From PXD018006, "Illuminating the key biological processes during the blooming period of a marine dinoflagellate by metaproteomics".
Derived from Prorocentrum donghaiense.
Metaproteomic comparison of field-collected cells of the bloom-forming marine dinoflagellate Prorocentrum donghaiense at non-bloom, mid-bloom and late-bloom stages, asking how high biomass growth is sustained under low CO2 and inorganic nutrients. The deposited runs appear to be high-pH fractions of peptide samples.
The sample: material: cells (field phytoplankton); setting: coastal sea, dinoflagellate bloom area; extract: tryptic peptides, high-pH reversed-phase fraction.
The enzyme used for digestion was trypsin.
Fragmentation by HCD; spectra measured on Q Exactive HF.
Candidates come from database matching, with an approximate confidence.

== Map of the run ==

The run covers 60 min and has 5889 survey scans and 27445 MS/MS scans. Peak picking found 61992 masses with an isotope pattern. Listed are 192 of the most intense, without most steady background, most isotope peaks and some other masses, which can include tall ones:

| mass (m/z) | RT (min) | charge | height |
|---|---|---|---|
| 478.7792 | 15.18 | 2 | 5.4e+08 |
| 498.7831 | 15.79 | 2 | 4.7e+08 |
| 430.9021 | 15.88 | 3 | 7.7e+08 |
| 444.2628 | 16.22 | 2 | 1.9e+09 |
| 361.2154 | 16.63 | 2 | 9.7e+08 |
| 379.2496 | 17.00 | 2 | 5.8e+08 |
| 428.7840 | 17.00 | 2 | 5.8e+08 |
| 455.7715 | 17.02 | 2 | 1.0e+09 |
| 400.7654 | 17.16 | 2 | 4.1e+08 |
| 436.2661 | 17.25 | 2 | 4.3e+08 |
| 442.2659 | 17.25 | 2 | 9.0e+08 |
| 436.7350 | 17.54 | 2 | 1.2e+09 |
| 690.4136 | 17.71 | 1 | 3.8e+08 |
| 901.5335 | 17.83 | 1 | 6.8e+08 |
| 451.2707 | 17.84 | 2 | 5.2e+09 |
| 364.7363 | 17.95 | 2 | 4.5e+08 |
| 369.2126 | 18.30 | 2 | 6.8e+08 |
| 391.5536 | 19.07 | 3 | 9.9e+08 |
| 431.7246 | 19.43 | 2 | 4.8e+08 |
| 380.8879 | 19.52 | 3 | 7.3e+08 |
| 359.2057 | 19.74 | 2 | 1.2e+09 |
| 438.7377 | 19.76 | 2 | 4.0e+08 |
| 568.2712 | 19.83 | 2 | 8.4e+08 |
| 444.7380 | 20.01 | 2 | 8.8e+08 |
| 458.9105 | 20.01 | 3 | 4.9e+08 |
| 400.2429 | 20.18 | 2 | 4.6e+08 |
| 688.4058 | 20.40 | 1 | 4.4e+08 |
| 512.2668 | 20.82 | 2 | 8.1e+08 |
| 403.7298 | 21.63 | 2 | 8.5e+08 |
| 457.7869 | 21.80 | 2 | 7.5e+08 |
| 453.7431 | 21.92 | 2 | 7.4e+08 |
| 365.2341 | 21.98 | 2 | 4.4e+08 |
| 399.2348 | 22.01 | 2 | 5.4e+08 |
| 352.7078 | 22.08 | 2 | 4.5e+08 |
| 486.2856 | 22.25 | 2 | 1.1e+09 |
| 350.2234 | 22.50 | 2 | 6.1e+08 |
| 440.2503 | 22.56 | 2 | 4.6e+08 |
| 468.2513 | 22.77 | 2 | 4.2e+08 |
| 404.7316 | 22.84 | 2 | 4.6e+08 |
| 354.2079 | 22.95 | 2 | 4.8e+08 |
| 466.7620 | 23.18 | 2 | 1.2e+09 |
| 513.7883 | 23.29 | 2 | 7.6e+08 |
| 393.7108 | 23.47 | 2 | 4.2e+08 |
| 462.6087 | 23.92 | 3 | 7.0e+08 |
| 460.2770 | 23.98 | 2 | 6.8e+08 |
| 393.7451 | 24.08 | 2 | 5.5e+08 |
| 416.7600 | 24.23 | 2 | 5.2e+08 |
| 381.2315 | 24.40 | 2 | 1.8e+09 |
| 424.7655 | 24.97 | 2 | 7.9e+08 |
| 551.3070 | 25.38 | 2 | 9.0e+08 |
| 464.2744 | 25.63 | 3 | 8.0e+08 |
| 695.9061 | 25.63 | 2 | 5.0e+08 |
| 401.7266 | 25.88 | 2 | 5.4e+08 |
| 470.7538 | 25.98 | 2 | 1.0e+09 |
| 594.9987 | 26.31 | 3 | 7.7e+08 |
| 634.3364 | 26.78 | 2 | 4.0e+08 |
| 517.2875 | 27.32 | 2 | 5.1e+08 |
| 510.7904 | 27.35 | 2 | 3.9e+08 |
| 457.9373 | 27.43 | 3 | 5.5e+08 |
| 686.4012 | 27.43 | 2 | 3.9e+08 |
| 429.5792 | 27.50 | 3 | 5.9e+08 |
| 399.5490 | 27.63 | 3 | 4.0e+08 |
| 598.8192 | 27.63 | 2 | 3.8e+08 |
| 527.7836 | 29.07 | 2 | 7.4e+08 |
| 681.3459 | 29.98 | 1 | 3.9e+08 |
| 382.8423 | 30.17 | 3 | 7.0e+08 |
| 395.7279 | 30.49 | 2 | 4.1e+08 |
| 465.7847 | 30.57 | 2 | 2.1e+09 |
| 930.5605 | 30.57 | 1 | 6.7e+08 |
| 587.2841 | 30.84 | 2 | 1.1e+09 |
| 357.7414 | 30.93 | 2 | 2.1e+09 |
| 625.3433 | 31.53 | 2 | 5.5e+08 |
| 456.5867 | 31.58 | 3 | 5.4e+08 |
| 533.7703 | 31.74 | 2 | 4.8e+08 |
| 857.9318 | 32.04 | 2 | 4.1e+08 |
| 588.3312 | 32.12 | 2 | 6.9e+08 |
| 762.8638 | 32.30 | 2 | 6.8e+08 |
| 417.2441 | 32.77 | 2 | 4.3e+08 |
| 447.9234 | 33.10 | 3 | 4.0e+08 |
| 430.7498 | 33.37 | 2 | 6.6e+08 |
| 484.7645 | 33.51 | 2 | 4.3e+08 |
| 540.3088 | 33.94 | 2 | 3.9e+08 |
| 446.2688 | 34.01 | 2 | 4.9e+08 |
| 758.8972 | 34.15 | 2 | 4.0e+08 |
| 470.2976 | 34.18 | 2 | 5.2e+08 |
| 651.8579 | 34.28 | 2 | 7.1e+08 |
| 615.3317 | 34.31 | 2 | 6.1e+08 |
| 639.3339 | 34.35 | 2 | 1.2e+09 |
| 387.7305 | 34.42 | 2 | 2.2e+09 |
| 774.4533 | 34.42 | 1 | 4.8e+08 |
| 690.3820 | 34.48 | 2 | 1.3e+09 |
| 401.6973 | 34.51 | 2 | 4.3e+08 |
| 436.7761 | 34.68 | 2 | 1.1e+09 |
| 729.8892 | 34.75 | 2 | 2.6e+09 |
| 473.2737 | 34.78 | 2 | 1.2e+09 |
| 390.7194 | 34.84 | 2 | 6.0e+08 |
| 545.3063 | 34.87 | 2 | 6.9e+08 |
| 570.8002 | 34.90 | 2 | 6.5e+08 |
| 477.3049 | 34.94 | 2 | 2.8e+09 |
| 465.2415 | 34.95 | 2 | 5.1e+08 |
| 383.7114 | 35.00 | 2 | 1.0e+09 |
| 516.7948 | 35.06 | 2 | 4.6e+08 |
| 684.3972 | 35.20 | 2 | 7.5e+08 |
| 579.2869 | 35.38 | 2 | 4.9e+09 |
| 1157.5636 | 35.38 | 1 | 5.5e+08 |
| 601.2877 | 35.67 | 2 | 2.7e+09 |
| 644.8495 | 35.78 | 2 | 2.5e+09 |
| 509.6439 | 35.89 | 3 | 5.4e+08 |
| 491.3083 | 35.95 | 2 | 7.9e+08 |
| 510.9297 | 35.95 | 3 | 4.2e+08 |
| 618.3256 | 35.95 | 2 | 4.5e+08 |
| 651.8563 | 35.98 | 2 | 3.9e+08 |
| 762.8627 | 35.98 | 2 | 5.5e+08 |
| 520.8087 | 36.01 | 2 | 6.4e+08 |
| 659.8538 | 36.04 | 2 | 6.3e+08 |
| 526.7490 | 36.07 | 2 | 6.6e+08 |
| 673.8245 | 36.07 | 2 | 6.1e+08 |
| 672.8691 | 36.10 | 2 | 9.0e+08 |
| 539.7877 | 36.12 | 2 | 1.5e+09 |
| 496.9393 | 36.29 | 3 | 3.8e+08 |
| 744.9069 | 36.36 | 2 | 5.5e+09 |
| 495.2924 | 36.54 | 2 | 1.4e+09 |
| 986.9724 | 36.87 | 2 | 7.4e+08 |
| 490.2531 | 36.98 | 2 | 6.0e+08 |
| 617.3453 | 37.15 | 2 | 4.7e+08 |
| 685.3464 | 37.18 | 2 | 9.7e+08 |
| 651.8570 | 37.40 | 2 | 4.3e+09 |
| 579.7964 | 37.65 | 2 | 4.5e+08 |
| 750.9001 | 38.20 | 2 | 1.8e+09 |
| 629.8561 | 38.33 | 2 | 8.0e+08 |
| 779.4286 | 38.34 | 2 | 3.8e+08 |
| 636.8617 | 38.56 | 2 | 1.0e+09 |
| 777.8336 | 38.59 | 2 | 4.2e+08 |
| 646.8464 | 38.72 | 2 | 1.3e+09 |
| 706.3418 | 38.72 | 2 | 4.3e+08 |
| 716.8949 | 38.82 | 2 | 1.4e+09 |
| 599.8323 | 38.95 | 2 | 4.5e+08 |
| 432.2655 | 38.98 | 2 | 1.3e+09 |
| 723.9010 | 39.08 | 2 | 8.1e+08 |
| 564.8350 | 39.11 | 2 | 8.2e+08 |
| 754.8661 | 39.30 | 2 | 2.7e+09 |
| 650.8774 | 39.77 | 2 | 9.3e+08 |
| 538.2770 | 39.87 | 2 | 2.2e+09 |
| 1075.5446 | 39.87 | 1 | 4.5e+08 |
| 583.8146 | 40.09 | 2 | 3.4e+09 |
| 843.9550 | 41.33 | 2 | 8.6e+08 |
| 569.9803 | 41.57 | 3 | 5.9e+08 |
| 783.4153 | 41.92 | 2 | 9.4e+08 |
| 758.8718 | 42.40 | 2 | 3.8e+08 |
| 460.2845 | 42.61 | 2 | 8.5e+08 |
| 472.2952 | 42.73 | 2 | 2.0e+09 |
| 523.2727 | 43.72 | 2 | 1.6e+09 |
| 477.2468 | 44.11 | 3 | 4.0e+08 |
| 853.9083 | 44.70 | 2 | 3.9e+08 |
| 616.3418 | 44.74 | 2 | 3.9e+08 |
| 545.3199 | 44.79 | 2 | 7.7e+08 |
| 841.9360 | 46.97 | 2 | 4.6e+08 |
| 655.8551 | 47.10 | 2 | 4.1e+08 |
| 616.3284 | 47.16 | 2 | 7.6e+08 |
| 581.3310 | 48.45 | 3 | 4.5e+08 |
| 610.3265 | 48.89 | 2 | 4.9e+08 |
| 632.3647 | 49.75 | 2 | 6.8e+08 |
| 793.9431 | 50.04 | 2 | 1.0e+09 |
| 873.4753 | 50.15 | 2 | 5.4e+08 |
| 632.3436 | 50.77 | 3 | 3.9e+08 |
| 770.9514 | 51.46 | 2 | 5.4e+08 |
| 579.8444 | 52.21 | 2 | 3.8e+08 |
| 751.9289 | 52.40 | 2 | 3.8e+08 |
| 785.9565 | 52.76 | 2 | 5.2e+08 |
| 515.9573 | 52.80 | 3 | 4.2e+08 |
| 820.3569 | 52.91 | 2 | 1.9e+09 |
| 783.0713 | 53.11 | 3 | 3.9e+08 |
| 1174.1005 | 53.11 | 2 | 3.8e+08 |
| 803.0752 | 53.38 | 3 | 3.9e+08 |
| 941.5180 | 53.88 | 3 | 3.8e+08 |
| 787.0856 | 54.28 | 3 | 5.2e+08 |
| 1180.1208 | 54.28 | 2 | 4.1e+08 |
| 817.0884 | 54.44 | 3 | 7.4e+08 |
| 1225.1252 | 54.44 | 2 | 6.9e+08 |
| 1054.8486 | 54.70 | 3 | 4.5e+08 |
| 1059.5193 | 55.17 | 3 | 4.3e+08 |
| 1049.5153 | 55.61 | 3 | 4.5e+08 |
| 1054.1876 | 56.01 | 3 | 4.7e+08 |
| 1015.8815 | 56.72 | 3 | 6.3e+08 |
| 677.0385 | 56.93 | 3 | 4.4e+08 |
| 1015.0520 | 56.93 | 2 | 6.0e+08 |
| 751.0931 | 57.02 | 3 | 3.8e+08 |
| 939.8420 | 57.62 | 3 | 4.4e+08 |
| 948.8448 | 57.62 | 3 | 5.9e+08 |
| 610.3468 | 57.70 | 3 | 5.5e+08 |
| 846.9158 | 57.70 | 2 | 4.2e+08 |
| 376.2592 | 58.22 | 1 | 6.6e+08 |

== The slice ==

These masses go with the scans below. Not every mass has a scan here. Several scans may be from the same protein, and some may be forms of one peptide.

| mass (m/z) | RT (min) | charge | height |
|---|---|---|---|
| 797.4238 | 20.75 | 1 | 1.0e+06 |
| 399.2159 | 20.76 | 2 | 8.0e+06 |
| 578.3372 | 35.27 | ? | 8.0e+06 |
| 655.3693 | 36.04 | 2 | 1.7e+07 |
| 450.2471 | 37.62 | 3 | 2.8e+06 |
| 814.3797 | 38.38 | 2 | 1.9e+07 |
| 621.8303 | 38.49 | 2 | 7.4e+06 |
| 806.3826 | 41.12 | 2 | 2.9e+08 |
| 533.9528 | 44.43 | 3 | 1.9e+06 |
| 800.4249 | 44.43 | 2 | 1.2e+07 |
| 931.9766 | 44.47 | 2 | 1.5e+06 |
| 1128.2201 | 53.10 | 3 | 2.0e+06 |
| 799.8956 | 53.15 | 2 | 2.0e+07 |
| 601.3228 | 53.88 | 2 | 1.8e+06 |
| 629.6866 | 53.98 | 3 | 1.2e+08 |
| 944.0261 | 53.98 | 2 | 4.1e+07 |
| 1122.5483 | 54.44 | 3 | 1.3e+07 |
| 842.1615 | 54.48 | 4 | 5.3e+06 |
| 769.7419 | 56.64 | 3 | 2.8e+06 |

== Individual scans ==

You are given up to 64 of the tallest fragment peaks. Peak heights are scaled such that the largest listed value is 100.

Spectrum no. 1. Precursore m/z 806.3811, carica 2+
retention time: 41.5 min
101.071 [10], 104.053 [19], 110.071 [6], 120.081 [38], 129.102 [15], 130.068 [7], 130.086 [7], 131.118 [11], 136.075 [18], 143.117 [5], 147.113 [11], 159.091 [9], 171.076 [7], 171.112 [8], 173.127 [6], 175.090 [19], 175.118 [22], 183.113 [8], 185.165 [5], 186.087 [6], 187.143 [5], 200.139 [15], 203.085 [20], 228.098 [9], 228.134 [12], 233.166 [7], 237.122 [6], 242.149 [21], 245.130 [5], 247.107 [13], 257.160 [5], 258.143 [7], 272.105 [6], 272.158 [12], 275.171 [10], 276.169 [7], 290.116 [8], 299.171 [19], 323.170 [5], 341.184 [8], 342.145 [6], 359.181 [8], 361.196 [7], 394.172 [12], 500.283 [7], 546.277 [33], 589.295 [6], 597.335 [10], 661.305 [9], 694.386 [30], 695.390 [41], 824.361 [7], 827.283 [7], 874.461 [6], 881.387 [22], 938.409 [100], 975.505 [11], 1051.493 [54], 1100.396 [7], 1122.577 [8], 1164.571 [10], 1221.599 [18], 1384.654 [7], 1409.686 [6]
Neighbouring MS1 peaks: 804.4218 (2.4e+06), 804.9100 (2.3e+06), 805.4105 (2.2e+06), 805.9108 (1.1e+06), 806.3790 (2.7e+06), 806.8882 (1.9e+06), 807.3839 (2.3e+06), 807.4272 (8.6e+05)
Annotation: 104.053: imm M; 136.075: imm Y; 143.117: int(GL-CO); 159.091: imm W; 171.112: int(GL); 175.090: a2; 175.118: y1; 186.087: int(AN); 203.085: b2; 228.134: int(LGG); 272.105: b3-H2O; 272.158: int(TGL); 290.116: b3; 361.196: y2; 546.277: y4; 661.305: y5; 824.361: y6; 881.387: y7; 938.409: y8; 1051.493: y9; 1164.571: y10; 1221.599: y11; 1409.686: y13
Hits:
  MASTGLLGGYDANWR [75%]

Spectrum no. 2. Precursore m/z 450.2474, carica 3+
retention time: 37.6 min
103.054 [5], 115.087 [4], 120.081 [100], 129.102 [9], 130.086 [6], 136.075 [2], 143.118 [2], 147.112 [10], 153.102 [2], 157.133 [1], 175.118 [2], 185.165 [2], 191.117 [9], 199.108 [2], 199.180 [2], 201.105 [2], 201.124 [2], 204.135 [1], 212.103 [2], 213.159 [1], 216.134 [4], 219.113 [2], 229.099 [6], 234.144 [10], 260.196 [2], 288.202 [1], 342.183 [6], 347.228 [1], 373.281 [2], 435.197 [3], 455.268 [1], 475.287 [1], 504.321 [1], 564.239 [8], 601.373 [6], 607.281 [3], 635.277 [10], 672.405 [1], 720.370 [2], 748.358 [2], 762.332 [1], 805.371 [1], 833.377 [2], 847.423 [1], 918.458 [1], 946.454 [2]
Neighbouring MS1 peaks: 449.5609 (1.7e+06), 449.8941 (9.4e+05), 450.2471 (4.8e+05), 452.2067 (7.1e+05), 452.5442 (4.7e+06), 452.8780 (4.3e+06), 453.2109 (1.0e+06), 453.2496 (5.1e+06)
Annotation: 129.102: y1-H2O; 130.086: y1-NH3; 136.075: imm Y; 147.112: y1; 260.196: y2; 342.183: int(LPM); 373.281: y3; 435.197: b3; 455.268: int(LPML); 504.321: y4; 564.239: b4; 601.373: y5; 607.281: a5; 635.277: b5; 720.370: a6; 748.358: b6
Hits:
  RYDEALPMLLK [99%]

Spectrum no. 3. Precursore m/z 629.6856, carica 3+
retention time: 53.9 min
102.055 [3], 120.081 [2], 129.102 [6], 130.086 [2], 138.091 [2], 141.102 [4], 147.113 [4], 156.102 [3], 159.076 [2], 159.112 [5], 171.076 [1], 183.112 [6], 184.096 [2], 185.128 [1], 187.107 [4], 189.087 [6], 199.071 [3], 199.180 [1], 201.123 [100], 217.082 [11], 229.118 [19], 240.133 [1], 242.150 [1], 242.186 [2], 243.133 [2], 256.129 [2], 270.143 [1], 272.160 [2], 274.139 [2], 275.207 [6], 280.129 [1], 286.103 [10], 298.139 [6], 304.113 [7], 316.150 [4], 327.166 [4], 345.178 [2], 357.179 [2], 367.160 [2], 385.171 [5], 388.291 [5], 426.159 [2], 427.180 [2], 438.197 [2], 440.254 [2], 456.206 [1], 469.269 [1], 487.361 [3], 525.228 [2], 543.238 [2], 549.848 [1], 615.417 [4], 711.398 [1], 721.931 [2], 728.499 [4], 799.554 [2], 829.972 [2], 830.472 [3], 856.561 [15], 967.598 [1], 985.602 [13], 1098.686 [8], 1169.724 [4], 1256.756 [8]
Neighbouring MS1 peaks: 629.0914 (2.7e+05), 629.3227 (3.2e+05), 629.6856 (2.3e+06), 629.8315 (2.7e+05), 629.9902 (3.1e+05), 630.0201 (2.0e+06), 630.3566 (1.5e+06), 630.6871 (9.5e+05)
Annotation: 102.055: imm E; 129.102: y1-H2O; 130.086: y1-NH3; 147.113: y1; 159.076: int(SA); 159.112: int(SV-CO); 185.128: int(AL); 187.107: int(SV); 189.087: int(SE-CO); 199.071: int(SE-H2O); 201.123: a2; 217.082: int(SE); 229.118: b2; 242.186: y2-H2O; 243.133: int(LE); 256.129: int(SVS-H2O); 272.160: int(SAL); 274.139: int(SVS); 286.103: int(SES-H2O); 298.139: b3-H2O; 304.113: int(SES); 316.150: b3; 345.178: int(SVSA); 427.180: b4-H2O; 549.848: y9(2+); 721.931: y13(2+); 829.972: y15(2+); 830.472: y15(2+) 13C; 856.561: y7; 967.598: y8-H2O; 985.602: y8; 1098.686: y9; 1169.724: y10; 1256.756: y11
Hits:
  DLSESVSALER[Methyl]AIE[Methyl]VLK [70%]
  DLSESVSALE[Methyl]RAIE[Methyl]VLK [10%]
Same sequence; the site is what is uncertain.

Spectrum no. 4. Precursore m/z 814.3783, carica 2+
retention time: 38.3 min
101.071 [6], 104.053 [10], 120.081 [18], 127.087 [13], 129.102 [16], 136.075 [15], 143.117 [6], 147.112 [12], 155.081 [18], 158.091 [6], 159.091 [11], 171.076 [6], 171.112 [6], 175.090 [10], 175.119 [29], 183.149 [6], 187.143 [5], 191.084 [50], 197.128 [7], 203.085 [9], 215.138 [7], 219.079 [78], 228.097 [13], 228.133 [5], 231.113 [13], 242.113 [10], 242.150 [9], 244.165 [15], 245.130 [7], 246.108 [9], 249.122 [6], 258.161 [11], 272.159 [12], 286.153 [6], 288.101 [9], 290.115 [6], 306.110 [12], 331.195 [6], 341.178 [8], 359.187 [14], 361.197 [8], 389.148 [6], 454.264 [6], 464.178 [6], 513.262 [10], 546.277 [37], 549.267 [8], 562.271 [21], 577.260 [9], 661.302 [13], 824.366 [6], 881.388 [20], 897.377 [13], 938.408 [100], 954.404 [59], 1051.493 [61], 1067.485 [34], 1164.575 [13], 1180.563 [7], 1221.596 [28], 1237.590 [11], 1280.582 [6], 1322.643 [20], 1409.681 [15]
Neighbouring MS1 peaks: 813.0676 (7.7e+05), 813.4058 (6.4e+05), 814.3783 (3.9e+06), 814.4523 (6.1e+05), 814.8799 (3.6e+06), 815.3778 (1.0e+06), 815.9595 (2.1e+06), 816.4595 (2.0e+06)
Annotation: 104.053: imm M; 136.075: imm Y; 143.117: int(GL-CO); 155.081: b2-CH4SO; 158.091: y1-NH3; 159.091: imm W; 171.112: int(GL); 175.119: y1; 191.084: a2; 219.079: b2; 228.097: int(STG-H2O); 228.133: int(LGG); 242.113: b3-CH4SO; 246.108: int(STG); 272.159: int(TGL); 288.101: b3-H2O; 306.110: b3; 361.197: y2; 389.148: b4-H2O; 464.178: b5; 513.262: b6-CH4SO; 546.277: y4; 549.267: a6; 577.260: b6; 661.302: y5; 824.366: y6; 881.388: y7; 938.408: y8; 1051.493: y9; 1164.575: y10; 1221.596: y11; 1322.643: y12; 1409.681: y13
Hits:
  M[Oxidation]ASTGLLGGYDANWR [75%]

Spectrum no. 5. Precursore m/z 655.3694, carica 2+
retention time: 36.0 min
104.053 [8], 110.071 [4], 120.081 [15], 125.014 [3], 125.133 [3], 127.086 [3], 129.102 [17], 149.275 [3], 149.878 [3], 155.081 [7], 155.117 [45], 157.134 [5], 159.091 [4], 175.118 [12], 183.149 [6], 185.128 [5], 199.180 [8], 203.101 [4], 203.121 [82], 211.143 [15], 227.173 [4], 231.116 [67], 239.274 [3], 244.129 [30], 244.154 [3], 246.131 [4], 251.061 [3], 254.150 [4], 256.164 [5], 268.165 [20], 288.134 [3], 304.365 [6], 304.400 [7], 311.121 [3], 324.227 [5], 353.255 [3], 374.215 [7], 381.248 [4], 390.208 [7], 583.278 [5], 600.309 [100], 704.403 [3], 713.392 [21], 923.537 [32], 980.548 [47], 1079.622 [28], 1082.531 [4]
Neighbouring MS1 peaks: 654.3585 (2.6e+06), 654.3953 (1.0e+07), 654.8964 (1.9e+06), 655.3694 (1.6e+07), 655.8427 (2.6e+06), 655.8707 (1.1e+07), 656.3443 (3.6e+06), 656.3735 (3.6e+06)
Annotation: 104.053: imm M; 127.086: int(GP-CO); 155.081: int(GP); 175.118: y1; 183.149: int(PL-CO); 199.180: int(LL-CO); 203.121: a2; 211.143: int(PL); 227.173: int(LL); 231.116: b2; 254.150: int(VGP); 268.165: int(GPL); 324.227: int(PLL); 374.215: y4; 381.248: int(GPLL); 583.278: y6-NH3; 600.309: y6; 713.392: y7; 923.537: y9; 980.548: y10; 1079.622: y11
Hits:
  VMVGPLLPEGAAR [99%]

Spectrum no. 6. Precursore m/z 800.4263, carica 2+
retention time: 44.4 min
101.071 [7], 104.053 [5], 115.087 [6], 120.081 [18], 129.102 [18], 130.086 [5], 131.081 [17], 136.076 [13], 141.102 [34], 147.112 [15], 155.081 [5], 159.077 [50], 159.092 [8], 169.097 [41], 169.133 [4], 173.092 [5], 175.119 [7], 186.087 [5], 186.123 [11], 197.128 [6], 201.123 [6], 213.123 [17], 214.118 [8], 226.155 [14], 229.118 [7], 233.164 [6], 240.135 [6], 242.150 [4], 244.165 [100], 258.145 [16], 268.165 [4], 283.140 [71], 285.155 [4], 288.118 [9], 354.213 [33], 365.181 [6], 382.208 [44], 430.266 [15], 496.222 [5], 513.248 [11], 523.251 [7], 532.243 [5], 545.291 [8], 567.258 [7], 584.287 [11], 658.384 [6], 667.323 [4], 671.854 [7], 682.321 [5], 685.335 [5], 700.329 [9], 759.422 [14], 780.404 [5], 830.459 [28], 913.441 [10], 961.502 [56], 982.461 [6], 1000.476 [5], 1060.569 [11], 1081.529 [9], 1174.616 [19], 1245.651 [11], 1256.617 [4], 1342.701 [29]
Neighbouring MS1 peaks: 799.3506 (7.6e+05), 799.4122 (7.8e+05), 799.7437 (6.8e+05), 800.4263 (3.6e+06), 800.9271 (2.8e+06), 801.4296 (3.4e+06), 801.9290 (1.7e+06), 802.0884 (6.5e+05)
Annotation: 104.053: imm M; 129.102: y1-H2O; 130.086: y1-NH3; 131.081: a2; 141.102: int(PA-CO); 147.112: y1; 155.081: int(AT-H2O); 159.077: b2; 169.097: int(PA); 169.133: int(VP-CO); 173.092: int(AT); 186.087: int(AN); 186.123: int(NV-CO); 197.128: int(VP); 201.123: int(LD-CO); 214.118: int(NV); 226.155: y2-H2O; 229.118: int(LD); 240.135: b3-H2O; 244.165: y2; 258.145: b3; 268.165: int(AVP); 283.140: int(PAN); 285.155: int(ANV); 382.208: int(VPAN); 430.266: y4; 513.248: int(PANVM); 523.251: b6-NH3; 545.291: y5; 584.287: int(PANVMA); 658.384: y6; 671.854: y13(2+); 759.422: y7; 830.459: y8; 961.502: y9; 1060.569: y10; 1174.616: y11; 1245.651: y12; 1342.701: y13
Hits:
  SAVPANVMATLDSVPK [99%]

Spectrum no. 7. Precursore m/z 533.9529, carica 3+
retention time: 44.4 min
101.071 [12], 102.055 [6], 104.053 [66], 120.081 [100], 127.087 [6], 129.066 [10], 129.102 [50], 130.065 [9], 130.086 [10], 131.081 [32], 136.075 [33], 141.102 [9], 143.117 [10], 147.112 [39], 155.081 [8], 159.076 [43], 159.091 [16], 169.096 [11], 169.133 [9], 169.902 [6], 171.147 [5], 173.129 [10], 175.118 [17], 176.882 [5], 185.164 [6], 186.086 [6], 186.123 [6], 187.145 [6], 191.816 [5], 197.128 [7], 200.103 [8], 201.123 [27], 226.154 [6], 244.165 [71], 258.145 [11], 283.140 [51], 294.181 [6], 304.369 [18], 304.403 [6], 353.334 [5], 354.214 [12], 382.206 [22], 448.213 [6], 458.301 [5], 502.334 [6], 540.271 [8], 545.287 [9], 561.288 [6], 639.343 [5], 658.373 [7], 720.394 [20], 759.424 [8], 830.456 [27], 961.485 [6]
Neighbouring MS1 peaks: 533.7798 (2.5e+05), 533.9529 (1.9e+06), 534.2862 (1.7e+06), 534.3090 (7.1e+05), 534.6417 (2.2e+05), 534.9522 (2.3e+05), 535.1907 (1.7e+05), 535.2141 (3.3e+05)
Same neutral mass as scan 6, in a different charge state and at about the same time. Shared peaks include that scan's b3, y1, y2, y5, y6, y7, y8 and y9.
Annotation: 104.053: imm M; 129.102: y1-H2O; 130.086: y1-NH3; 131.081: a2; 147.112: y1; 159.076: b2; 226.154: y2-H2O; 244.165: y2; 258.145: b3; 283.140: int(PAN); 382.206: int(VPAN); 540.271: b6; 545.287: y5; 639.343: b7; 658.373: y6; 759.424: y7; 830.456: y8; 961.485: y9
Hits:
  SAVPANVMATLDSVPK [99%]

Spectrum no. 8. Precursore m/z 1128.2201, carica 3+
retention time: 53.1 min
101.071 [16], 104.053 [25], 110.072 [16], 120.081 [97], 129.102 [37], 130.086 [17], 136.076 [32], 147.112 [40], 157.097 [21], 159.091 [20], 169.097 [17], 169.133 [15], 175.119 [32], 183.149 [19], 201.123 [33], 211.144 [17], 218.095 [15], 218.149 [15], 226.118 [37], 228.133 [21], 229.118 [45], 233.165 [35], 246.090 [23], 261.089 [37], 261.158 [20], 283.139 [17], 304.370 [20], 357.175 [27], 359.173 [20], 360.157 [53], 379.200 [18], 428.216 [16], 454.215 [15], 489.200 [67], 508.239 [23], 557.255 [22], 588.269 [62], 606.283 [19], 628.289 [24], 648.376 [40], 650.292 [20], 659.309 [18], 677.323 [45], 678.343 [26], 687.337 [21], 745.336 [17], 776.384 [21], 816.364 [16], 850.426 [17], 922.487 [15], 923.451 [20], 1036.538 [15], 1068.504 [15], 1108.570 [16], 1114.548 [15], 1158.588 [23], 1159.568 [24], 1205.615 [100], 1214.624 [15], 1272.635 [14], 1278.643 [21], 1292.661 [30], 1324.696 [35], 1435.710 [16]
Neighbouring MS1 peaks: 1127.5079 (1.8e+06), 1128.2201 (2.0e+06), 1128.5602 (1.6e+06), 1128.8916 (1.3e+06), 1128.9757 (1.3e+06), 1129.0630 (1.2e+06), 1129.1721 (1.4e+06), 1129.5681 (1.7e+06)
Annotation: 101.071: imm Q; 104.053: imm M; 129.102: y1-H2O; 130.086: y1-NH3; 136.076: imm Y; 147.112: y1; 201.123: a2; 226.118: int(PAG); 229.118: b2; 360.157: b3; 379.200: y3; 489.200: b4; 508.239: y4; 588.269: b5; 678.343: y6; 687.337: b6; 850.426: y8; 1068.504: y10; 1278.643: y12
Hits:
  DIMEVVAPAGPMYQAGTLSGNPLAM[Oxidation]TAGIETMK via the M+2 peak [85%]

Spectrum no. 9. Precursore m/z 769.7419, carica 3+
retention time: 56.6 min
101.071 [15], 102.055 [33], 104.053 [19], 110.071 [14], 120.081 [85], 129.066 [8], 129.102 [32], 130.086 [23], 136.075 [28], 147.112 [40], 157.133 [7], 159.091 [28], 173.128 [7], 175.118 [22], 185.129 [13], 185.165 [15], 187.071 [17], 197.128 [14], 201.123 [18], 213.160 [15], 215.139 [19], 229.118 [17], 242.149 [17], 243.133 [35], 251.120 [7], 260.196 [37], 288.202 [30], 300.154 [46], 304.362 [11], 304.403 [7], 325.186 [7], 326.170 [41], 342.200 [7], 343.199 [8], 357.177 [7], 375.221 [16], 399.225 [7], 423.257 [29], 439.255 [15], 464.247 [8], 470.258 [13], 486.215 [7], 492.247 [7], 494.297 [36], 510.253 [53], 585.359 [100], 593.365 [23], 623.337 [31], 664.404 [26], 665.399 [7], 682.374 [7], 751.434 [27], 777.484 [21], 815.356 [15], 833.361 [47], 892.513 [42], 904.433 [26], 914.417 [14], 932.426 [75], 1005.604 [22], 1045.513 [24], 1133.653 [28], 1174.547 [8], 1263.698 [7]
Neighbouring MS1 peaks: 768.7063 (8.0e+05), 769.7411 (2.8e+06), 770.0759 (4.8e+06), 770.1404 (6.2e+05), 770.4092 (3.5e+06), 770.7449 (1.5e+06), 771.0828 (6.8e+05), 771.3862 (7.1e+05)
Annotation: 101.071: int(GA-CO); 102.055: a1; 104.053: imm M; 120.081: imm F; 129.066: int(GA); 129.102: y1-H2O; 130.086: y1-NH3; 136.075: imm Y; 147.112: y1; 157.133: int(AL-CO); 185.129: int(AL); 185.165: int(VL-CO); 187.071: b2; 201.123: int(LD-CO); 213.160: int(VL); 215.139: int(LE-CO); 229.118: int(LD); 242.149: int(GAL); 243.133: int(LE); 260.196: y2; 300.154: int(LEG); 342.200: int(VLE); 357.177: int(GALD); 399.225: int(VLEG); 423.257: y3; 494.297: y4; 593.365: y5; 623.337: y12-NH3(2+); 664.404: y6; 777.484: y7; 815.356: b7-H2O; 833.361: b7; 892.513: y8; 904.433: a8; 914.417: b8-H2O; 932.426: b8; 1005.604: y9; 1045.513: b9; 1133.653: y11; 1174.547: b10
Hits:
  EGFRDPMVLEGALDLAVAYLK [99%]

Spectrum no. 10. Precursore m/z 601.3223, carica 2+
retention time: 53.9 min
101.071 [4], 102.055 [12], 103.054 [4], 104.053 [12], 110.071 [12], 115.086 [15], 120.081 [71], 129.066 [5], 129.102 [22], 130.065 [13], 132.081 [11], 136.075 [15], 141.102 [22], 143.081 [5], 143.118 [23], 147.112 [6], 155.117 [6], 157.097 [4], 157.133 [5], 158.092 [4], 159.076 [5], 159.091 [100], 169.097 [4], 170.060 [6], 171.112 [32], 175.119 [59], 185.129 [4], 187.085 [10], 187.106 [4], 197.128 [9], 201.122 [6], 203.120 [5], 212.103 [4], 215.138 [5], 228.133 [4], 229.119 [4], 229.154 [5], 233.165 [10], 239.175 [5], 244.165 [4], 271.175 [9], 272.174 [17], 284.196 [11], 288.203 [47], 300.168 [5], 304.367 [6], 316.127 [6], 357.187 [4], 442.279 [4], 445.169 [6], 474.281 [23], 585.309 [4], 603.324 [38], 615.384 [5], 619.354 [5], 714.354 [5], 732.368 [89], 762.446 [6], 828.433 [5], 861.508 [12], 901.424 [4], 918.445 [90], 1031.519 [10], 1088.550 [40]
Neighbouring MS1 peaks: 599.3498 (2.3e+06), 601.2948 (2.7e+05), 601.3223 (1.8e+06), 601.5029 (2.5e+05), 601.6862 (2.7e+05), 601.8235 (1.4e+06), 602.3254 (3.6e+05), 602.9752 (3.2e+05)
Annotation: 102.055: imm E; 143.118: a2; 158.092: y1-NH3; 159.091: imm W; 171.112: b2; 175.119: y1; 271.175: y2-NH3; 272.174: int(LW-CO); 284.196: b3; 288.203: y2; 300.168: int(LW); 316.127: int(WE); 445.169: int(WEE); 474.281: y3; 585.309: y4-H2O; 603.324: y4; 714.354: y5-H2O; 732.368: y5; 901.424: y6-NH3; 918.445: y6; 1031.519: y7; 1088.550: y8
Hits:
  LGLWEEWLR [99%]

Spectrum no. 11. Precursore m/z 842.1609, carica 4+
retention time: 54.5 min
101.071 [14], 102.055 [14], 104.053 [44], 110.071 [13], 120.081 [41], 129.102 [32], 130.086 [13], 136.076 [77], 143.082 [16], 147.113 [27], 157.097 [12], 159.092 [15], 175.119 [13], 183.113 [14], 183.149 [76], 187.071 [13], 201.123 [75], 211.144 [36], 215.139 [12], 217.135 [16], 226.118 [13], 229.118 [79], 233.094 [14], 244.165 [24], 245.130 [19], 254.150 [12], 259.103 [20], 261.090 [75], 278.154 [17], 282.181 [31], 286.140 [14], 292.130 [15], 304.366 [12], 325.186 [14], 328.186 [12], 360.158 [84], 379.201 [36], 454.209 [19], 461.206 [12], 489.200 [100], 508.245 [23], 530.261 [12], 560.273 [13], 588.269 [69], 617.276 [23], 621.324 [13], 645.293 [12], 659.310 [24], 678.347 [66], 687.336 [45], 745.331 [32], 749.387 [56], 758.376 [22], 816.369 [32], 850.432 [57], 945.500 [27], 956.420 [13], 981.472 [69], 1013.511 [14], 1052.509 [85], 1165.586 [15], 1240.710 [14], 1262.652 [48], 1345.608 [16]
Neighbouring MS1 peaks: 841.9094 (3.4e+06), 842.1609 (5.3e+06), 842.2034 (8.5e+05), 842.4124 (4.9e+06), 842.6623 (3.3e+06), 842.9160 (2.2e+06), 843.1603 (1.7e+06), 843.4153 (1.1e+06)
Annotation: 101.071: imm Q; 102.055: imm E; 104.053: imm M; 129.102: y1-H2O; 130.086: y1-NH3; 136.076: imm Y; 147.113: y1; 183.149: int(PL-CO); 201.123: a2; 211.144: int(PL); 215.139: int(TL); 217.135: int(IM-CO); 226.118: int(PAG); 229.118: b2; 233.094: int(MT); 245.130: int(IM); 259.103: int(SGN); 261.090: int(ME); 278.154: y2; 282.181: int(PLA); 292.130: int(YQ); 325.186: int(NPL); 328.186: int(EVV); 360.158: b3; 379.201: y3; 454.209: int(PAGPM); 461.206: a4; 489.200: b4; 508.245: y4; 560.273: a5; 588.269: b5; 617.276: int(PAGPMY); 621.324: y5; 678.347: y6; 687.336: b6; 749.387: y7; 758.376: b7; 850.432: y8; 981.472: y9; 1052.509: y10; 1165.586: y11; 1262.652: y12
Hits:
  DIMEVVAPAGPMYQAGTLSGNPLAMTAGIETMK via the M+1 peak [55%]
  DIMEVVAPAGPMYQAGTLSGN[Deamidated]PLAMTAGIETMK [30%]
  DIMEVVAPAGPMYQ[Deamidated]AGTLSGNPLAMTAGIETMK [15%]
Deamidation and a 13C precursor both add about 1 Da.

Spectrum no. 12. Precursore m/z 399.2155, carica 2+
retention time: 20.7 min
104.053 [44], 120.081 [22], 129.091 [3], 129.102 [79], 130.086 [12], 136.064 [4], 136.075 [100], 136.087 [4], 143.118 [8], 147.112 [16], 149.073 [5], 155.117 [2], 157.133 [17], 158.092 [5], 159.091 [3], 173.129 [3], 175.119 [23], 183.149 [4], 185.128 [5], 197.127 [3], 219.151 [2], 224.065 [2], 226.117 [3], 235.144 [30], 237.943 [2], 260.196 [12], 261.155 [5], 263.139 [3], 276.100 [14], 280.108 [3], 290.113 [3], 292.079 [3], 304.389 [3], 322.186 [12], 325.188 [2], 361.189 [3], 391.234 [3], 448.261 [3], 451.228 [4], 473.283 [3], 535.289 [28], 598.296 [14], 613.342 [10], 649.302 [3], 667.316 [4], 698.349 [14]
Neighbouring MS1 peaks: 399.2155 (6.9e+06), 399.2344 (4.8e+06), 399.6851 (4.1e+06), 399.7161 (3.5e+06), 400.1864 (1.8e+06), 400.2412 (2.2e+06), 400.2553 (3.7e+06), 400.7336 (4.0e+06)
Annotation: 104.053: imm M; 129.102: y1-H2O; 130.086: y1-NH3; 136.075: imm Y; 147.112: y1; 235.144: a2; 260.196: y2; 263.139: b2; 276.100: int(SGM); 391.234: y3; 448.261: y4; 535.289: y5; 698.349: y6
Hits:
  VYSGMIK [99%]

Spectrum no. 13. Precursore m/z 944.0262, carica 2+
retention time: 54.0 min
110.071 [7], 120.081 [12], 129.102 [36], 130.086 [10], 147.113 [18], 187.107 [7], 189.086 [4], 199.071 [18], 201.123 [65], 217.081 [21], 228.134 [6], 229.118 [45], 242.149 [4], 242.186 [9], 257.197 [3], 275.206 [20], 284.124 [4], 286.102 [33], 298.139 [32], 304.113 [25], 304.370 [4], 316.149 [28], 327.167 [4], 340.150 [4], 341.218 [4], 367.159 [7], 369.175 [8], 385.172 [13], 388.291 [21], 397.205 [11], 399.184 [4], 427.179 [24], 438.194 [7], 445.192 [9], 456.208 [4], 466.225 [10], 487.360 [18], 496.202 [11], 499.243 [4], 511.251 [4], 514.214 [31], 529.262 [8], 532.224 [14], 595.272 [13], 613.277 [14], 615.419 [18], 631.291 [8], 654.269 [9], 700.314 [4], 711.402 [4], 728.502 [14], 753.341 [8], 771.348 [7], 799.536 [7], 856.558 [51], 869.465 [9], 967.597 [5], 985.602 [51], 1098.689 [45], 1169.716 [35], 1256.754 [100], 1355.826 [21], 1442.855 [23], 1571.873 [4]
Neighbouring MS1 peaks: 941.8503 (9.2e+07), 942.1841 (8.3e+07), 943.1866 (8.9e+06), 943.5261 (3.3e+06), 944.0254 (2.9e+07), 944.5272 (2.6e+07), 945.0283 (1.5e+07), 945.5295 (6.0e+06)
Annotation: 129.102: y1-H2O; 130.086: y1-NH3; 147.113: y1; 187.107: int(SV); 189.086: int(SE-CO); 199.071: int(SE-H2O); 201.123: a2; 217.081: int(SE); 229.118: b2; 242.186: y2-H2O; 286.102: int(SES-H2O); 298.139: b3-H2O; 304.113: int(SES); 316.149: b3; 427.179: b4-H2O; 445.192: b4; 514.214: b5-H2O; 532.224: b5; 613.277: b6-H2O; 631.291: b6; 700.314: b7-H2O; 771.348: b8-H2O; 856.558: y7; 967.597: y8-H2O; 985.602: y8; 1098.689: y9; 1169.716: y10; 1256.754: y11; 1355.826: y12; 1442.855: y13
Hits:
  DLSESVSALER[Methyl]AIE[Methyl]VLK [70%]
  DLSESVSALE[Methyl]RAIE[Methyl]VLK [10%]
  DLSESVSALE[Methyl]R[Methyl]AIEVLK [5%]
Same sequence; the site is what is uncertain.

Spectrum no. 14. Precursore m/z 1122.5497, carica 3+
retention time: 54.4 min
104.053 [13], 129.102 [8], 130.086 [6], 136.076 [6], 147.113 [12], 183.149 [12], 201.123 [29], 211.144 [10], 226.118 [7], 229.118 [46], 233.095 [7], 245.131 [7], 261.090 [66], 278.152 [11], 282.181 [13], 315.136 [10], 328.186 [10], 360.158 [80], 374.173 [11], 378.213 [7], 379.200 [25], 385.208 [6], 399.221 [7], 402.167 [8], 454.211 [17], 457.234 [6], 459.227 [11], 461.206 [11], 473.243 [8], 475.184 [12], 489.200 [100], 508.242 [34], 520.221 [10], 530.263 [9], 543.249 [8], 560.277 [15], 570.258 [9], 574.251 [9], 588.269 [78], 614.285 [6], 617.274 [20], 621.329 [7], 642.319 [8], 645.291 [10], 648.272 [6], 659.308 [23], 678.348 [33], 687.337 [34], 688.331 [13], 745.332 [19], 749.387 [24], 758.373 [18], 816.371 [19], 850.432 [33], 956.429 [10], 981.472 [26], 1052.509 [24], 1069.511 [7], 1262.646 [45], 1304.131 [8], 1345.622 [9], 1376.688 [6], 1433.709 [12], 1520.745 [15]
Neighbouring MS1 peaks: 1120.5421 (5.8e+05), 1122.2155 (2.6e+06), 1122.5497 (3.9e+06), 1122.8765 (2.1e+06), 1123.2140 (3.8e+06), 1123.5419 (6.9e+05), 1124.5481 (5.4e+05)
Annotation: 104.053: imm M; 129.102: y1-H2O; 130.086: y1-NH3; 136.076: imm Y; 147.113: y1; 183.149: int(PL-CO); 201.123: a2; 211.144: int(PL); 226.118: int(PAG); 229.118: b2; 233.095: int(MT); 245.131: int(IM); 261.090: int(ME); 278.152: y2; 282.181: int(PLA); 328.186: int(EVV); 360.158: b3; 374.173: int(IME); 379.200: y3; 399.221: int(EVVA); 454.211: int(PAGPM); 459.227: int(MEVV); 461.206: a4; 473.243: int(IMEV); 489.200: b4; 508.242: y4; 520.221: int(PMYQ); 560.277: a5; 570.258: b5-H2O; 588.269: b5; 617.274: int(PAGPMY); 621.329: y5; 678.348: y6; 687.337: b6; 749.387: y7; 758.373: b7; 850.432: y8; 981.472: y9; 1052.509: y10; 1262.646: y12; 1304.131: y26(2+); 1376.688: y13; 1433.709: y14; 1520.745: y15
Hits:
  DIMEVVAPAGPMYQAGTLSGNPLAMTAGIETMK via the M+1 peak [99%]

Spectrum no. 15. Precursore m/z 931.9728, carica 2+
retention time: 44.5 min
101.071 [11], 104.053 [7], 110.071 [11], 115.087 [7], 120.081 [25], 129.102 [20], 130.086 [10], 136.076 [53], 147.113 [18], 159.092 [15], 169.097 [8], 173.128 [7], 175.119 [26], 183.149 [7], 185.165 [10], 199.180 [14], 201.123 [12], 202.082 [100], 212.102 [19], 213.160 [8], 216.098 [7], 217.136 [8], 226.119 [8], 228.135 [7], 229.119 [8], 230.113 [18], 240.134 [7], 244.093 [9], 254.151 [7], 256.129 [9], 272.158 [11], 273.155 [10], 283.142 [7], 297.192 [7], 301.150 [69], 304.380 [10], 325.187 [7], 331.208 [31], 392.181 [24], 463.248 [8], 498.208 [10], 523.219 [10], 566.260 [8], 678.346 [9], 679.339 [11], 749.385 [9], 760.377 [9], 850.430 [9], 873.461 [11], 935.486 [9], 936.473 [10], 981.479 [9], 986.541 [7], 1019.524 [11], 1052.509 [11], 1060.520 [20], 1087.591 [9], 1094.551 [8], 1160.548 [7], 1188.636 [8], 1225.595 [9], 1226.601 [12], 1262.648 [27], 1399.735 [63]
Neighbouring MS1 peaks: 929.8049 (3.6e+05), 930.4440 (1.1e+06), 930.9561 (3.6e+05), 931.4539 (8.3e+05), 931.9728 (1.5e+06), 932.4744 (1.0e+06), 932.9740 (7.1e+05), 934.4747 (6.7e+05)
Annotation: 101.071: a2; 104.053: imm M; 129.102: y1-H2O; 130.086: y1-NH3; 147.113: y1; 212.102: b3-H2O; 230.113: b3; 325.187: b4-H2O; 678.346: y6; 749.385: y7; 850.430: y8; 981.479: y9; 1052.509: y10; 1225.595: b14-NH3; 1226.601: b14-NH3 13C; 1262.648: y12
Hits:
  AGTLSGNPLAMTAGIETMK [90%]

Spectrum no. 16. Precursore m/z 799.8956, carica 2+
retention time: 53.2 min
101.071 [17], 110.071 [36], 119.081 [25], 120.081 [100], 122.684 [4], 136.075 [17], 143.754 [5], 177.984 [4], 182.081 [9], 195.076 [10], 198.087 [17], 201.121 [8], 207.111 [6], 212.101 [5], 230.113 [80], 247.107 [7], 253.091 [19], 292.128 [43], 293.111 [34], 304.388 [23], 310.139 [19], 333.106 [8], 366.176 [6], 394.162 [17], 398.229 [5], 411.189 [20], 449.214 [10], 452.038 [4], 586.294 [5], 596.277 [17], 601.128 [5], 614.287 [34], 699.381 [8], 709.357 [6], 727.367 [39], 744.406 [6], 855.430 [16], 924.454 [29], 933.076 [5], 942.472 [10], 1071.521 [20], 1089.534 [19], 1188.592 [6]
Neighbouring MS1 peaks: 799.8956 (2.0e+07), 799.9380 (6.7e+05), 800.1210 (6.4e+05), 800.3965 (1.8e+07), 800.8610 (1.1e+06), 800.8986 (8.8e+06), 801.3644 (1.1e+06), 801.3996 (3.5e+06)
Annotation: 101.071: imm Q; 110.071: imm H; 120.081: imm F; 136.075: imm Y; 182.081: y1; 201.121: int(VT); 212.101: int(TQ-H2O); 230.113: int(TQ); 253.091: b2; 292.128: y2-H2O; 293.111: y2-NH3; 310.139: y2; 366.176: b3; 394.162: y3-NH3; 411.189: y3; 449.214: b4-H2O; 586.294: b10-NH3(2+); 596.277: b5-H2O; 614.287: b5; 699.381: a6; 709.357: b12(2+); 727.367: b6; 855.430: b7; 924.454: b8-H2O; 942.472: b8; 1071.521: b9-H2O; 1089.534: b9; 1188.592: b10
Hits:
  HDLTFIQSFVTQY [99%]

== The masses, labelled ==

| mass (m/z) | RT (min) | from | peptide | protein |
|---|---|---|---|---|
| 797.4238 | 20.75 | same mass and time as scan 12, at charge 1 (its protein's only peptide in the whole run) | VYSGMIK | CSD domain-containing protein (A0ABN9R443) (rests on one peptide) |
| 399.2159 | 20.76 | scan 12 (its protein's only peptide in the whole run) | VYSGMIK | CSD domain-containing protein (A0ABN9R443) (rests on one peptide) |
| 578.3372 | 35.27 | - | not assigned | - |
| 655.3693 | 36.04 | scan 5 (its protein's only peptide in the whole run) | VMVGPLLPEGAAR | Aldehyde dehydrogenase (A0ABN9W822) (rests on one peptide) |
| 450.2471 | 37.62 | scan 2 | RYDEALPMLLK | Uncharacterized protein (A0ABN9RLB9) |
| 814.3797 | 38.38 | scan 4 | M[Oxidation]ASTGLLGGYDANWR (uncertain) | - |
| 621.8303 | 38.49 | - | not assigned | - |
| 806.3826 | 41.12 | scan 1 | MASTGLLGGYDANWR (uncertain) | - |
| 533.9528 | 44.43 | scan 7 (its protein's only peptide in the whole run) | SAVPANVMATLDSVPK | a variant or close relative of Citrate synthase (A0ABN9WCP8) (rests on one peptide) |
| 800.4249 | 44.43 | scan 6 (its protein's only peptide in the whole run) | SAVPANVMATLDSVPK | a variant or close relative of Citrate synthase (A0ABN9WCP8) (rests on one peptide) |
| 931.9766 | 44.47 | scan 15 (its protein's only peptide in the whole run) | AGTLSGNPLAMTAGIETMK | glutamate-1-semialdehyde 2,1-aminomutase (A0ABN9QQ86) (rests on one peptide) |
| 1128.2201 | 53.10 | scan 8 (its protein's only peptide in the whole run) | DIMEVVAPAGPMYQAGTLSGNPLAM[Oxidation]TAGIETMK via the M+2 peak | glutamate-1-semialdehyde 2,1-aminomutase (A0ABN9QQ86) (rests on one peptide) |
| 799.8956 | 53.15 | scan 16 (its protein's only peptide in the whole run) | HDLTFIQSFVTQY | Uncharacterized protein (A0ABN9YE40) (rests on one peptide) |
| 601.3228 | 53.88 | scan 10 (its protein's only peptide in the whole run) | LGLWEEWLR | FAD-binding domain-containing protein (A0ABN9XKZ8) (rests on one peptide) |
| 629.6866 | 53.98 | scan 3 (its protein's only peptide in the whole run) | DLSESVSALER[Methyl]AIE[Methyl]VLK (site uncertain) | Uncharacterized protein (A0ABN9PL17) (rests on one peptide) |
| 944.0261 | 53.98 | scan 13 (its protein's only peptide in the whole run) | DLSESVSALER[Methyl]AIE[Methyl]VLK (site uncertain) | Uncharacterized protein (A0ABN9PL17) (rests on one peptide) |
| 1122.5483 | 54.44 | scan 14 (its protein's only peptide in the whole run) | DIMEVVAPAGPMYQAGTLSGNPLAMTAGIETMK via the M+1 peak | glutamate-1-semialdehyde 2,1-aminomutase (A0ABN9QQ86) (rests on one peptide) |
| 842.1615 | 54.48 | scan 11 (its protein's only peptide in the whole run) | DIMEVVAPAGPMYQAGTLSGNPLAMTAGIETMK via the M+1 peak (uncertain) | glutamate-1-semialdehyde 2,1-aminomutase (A0ABN9QQ86) (rests on one peptide) |
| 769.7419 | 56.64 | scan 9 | EGFRDPMVLEGALDLAVAYLK | Uncharacterized protein (A0ABN9RLB9) |

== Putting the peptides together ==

- Scans 2 and 9: 2 peptides of Uncharacterized protein (PCOR1329_LOCUS21661, A0ABN9RLB9, Prorocentrum cordatum). These scans cover residues 181-201 and 314-324 of its 601 residues.
- Scans 8, 11, 14 and 15: 2 peptides of glutamate-1-semialdehyde 2,1-aminomutase (PCOR1329_LOCUS13405, A0ABN9QQ86, Prorocentrum cordatum). These scans cover residues 373-405 of its 517 residues.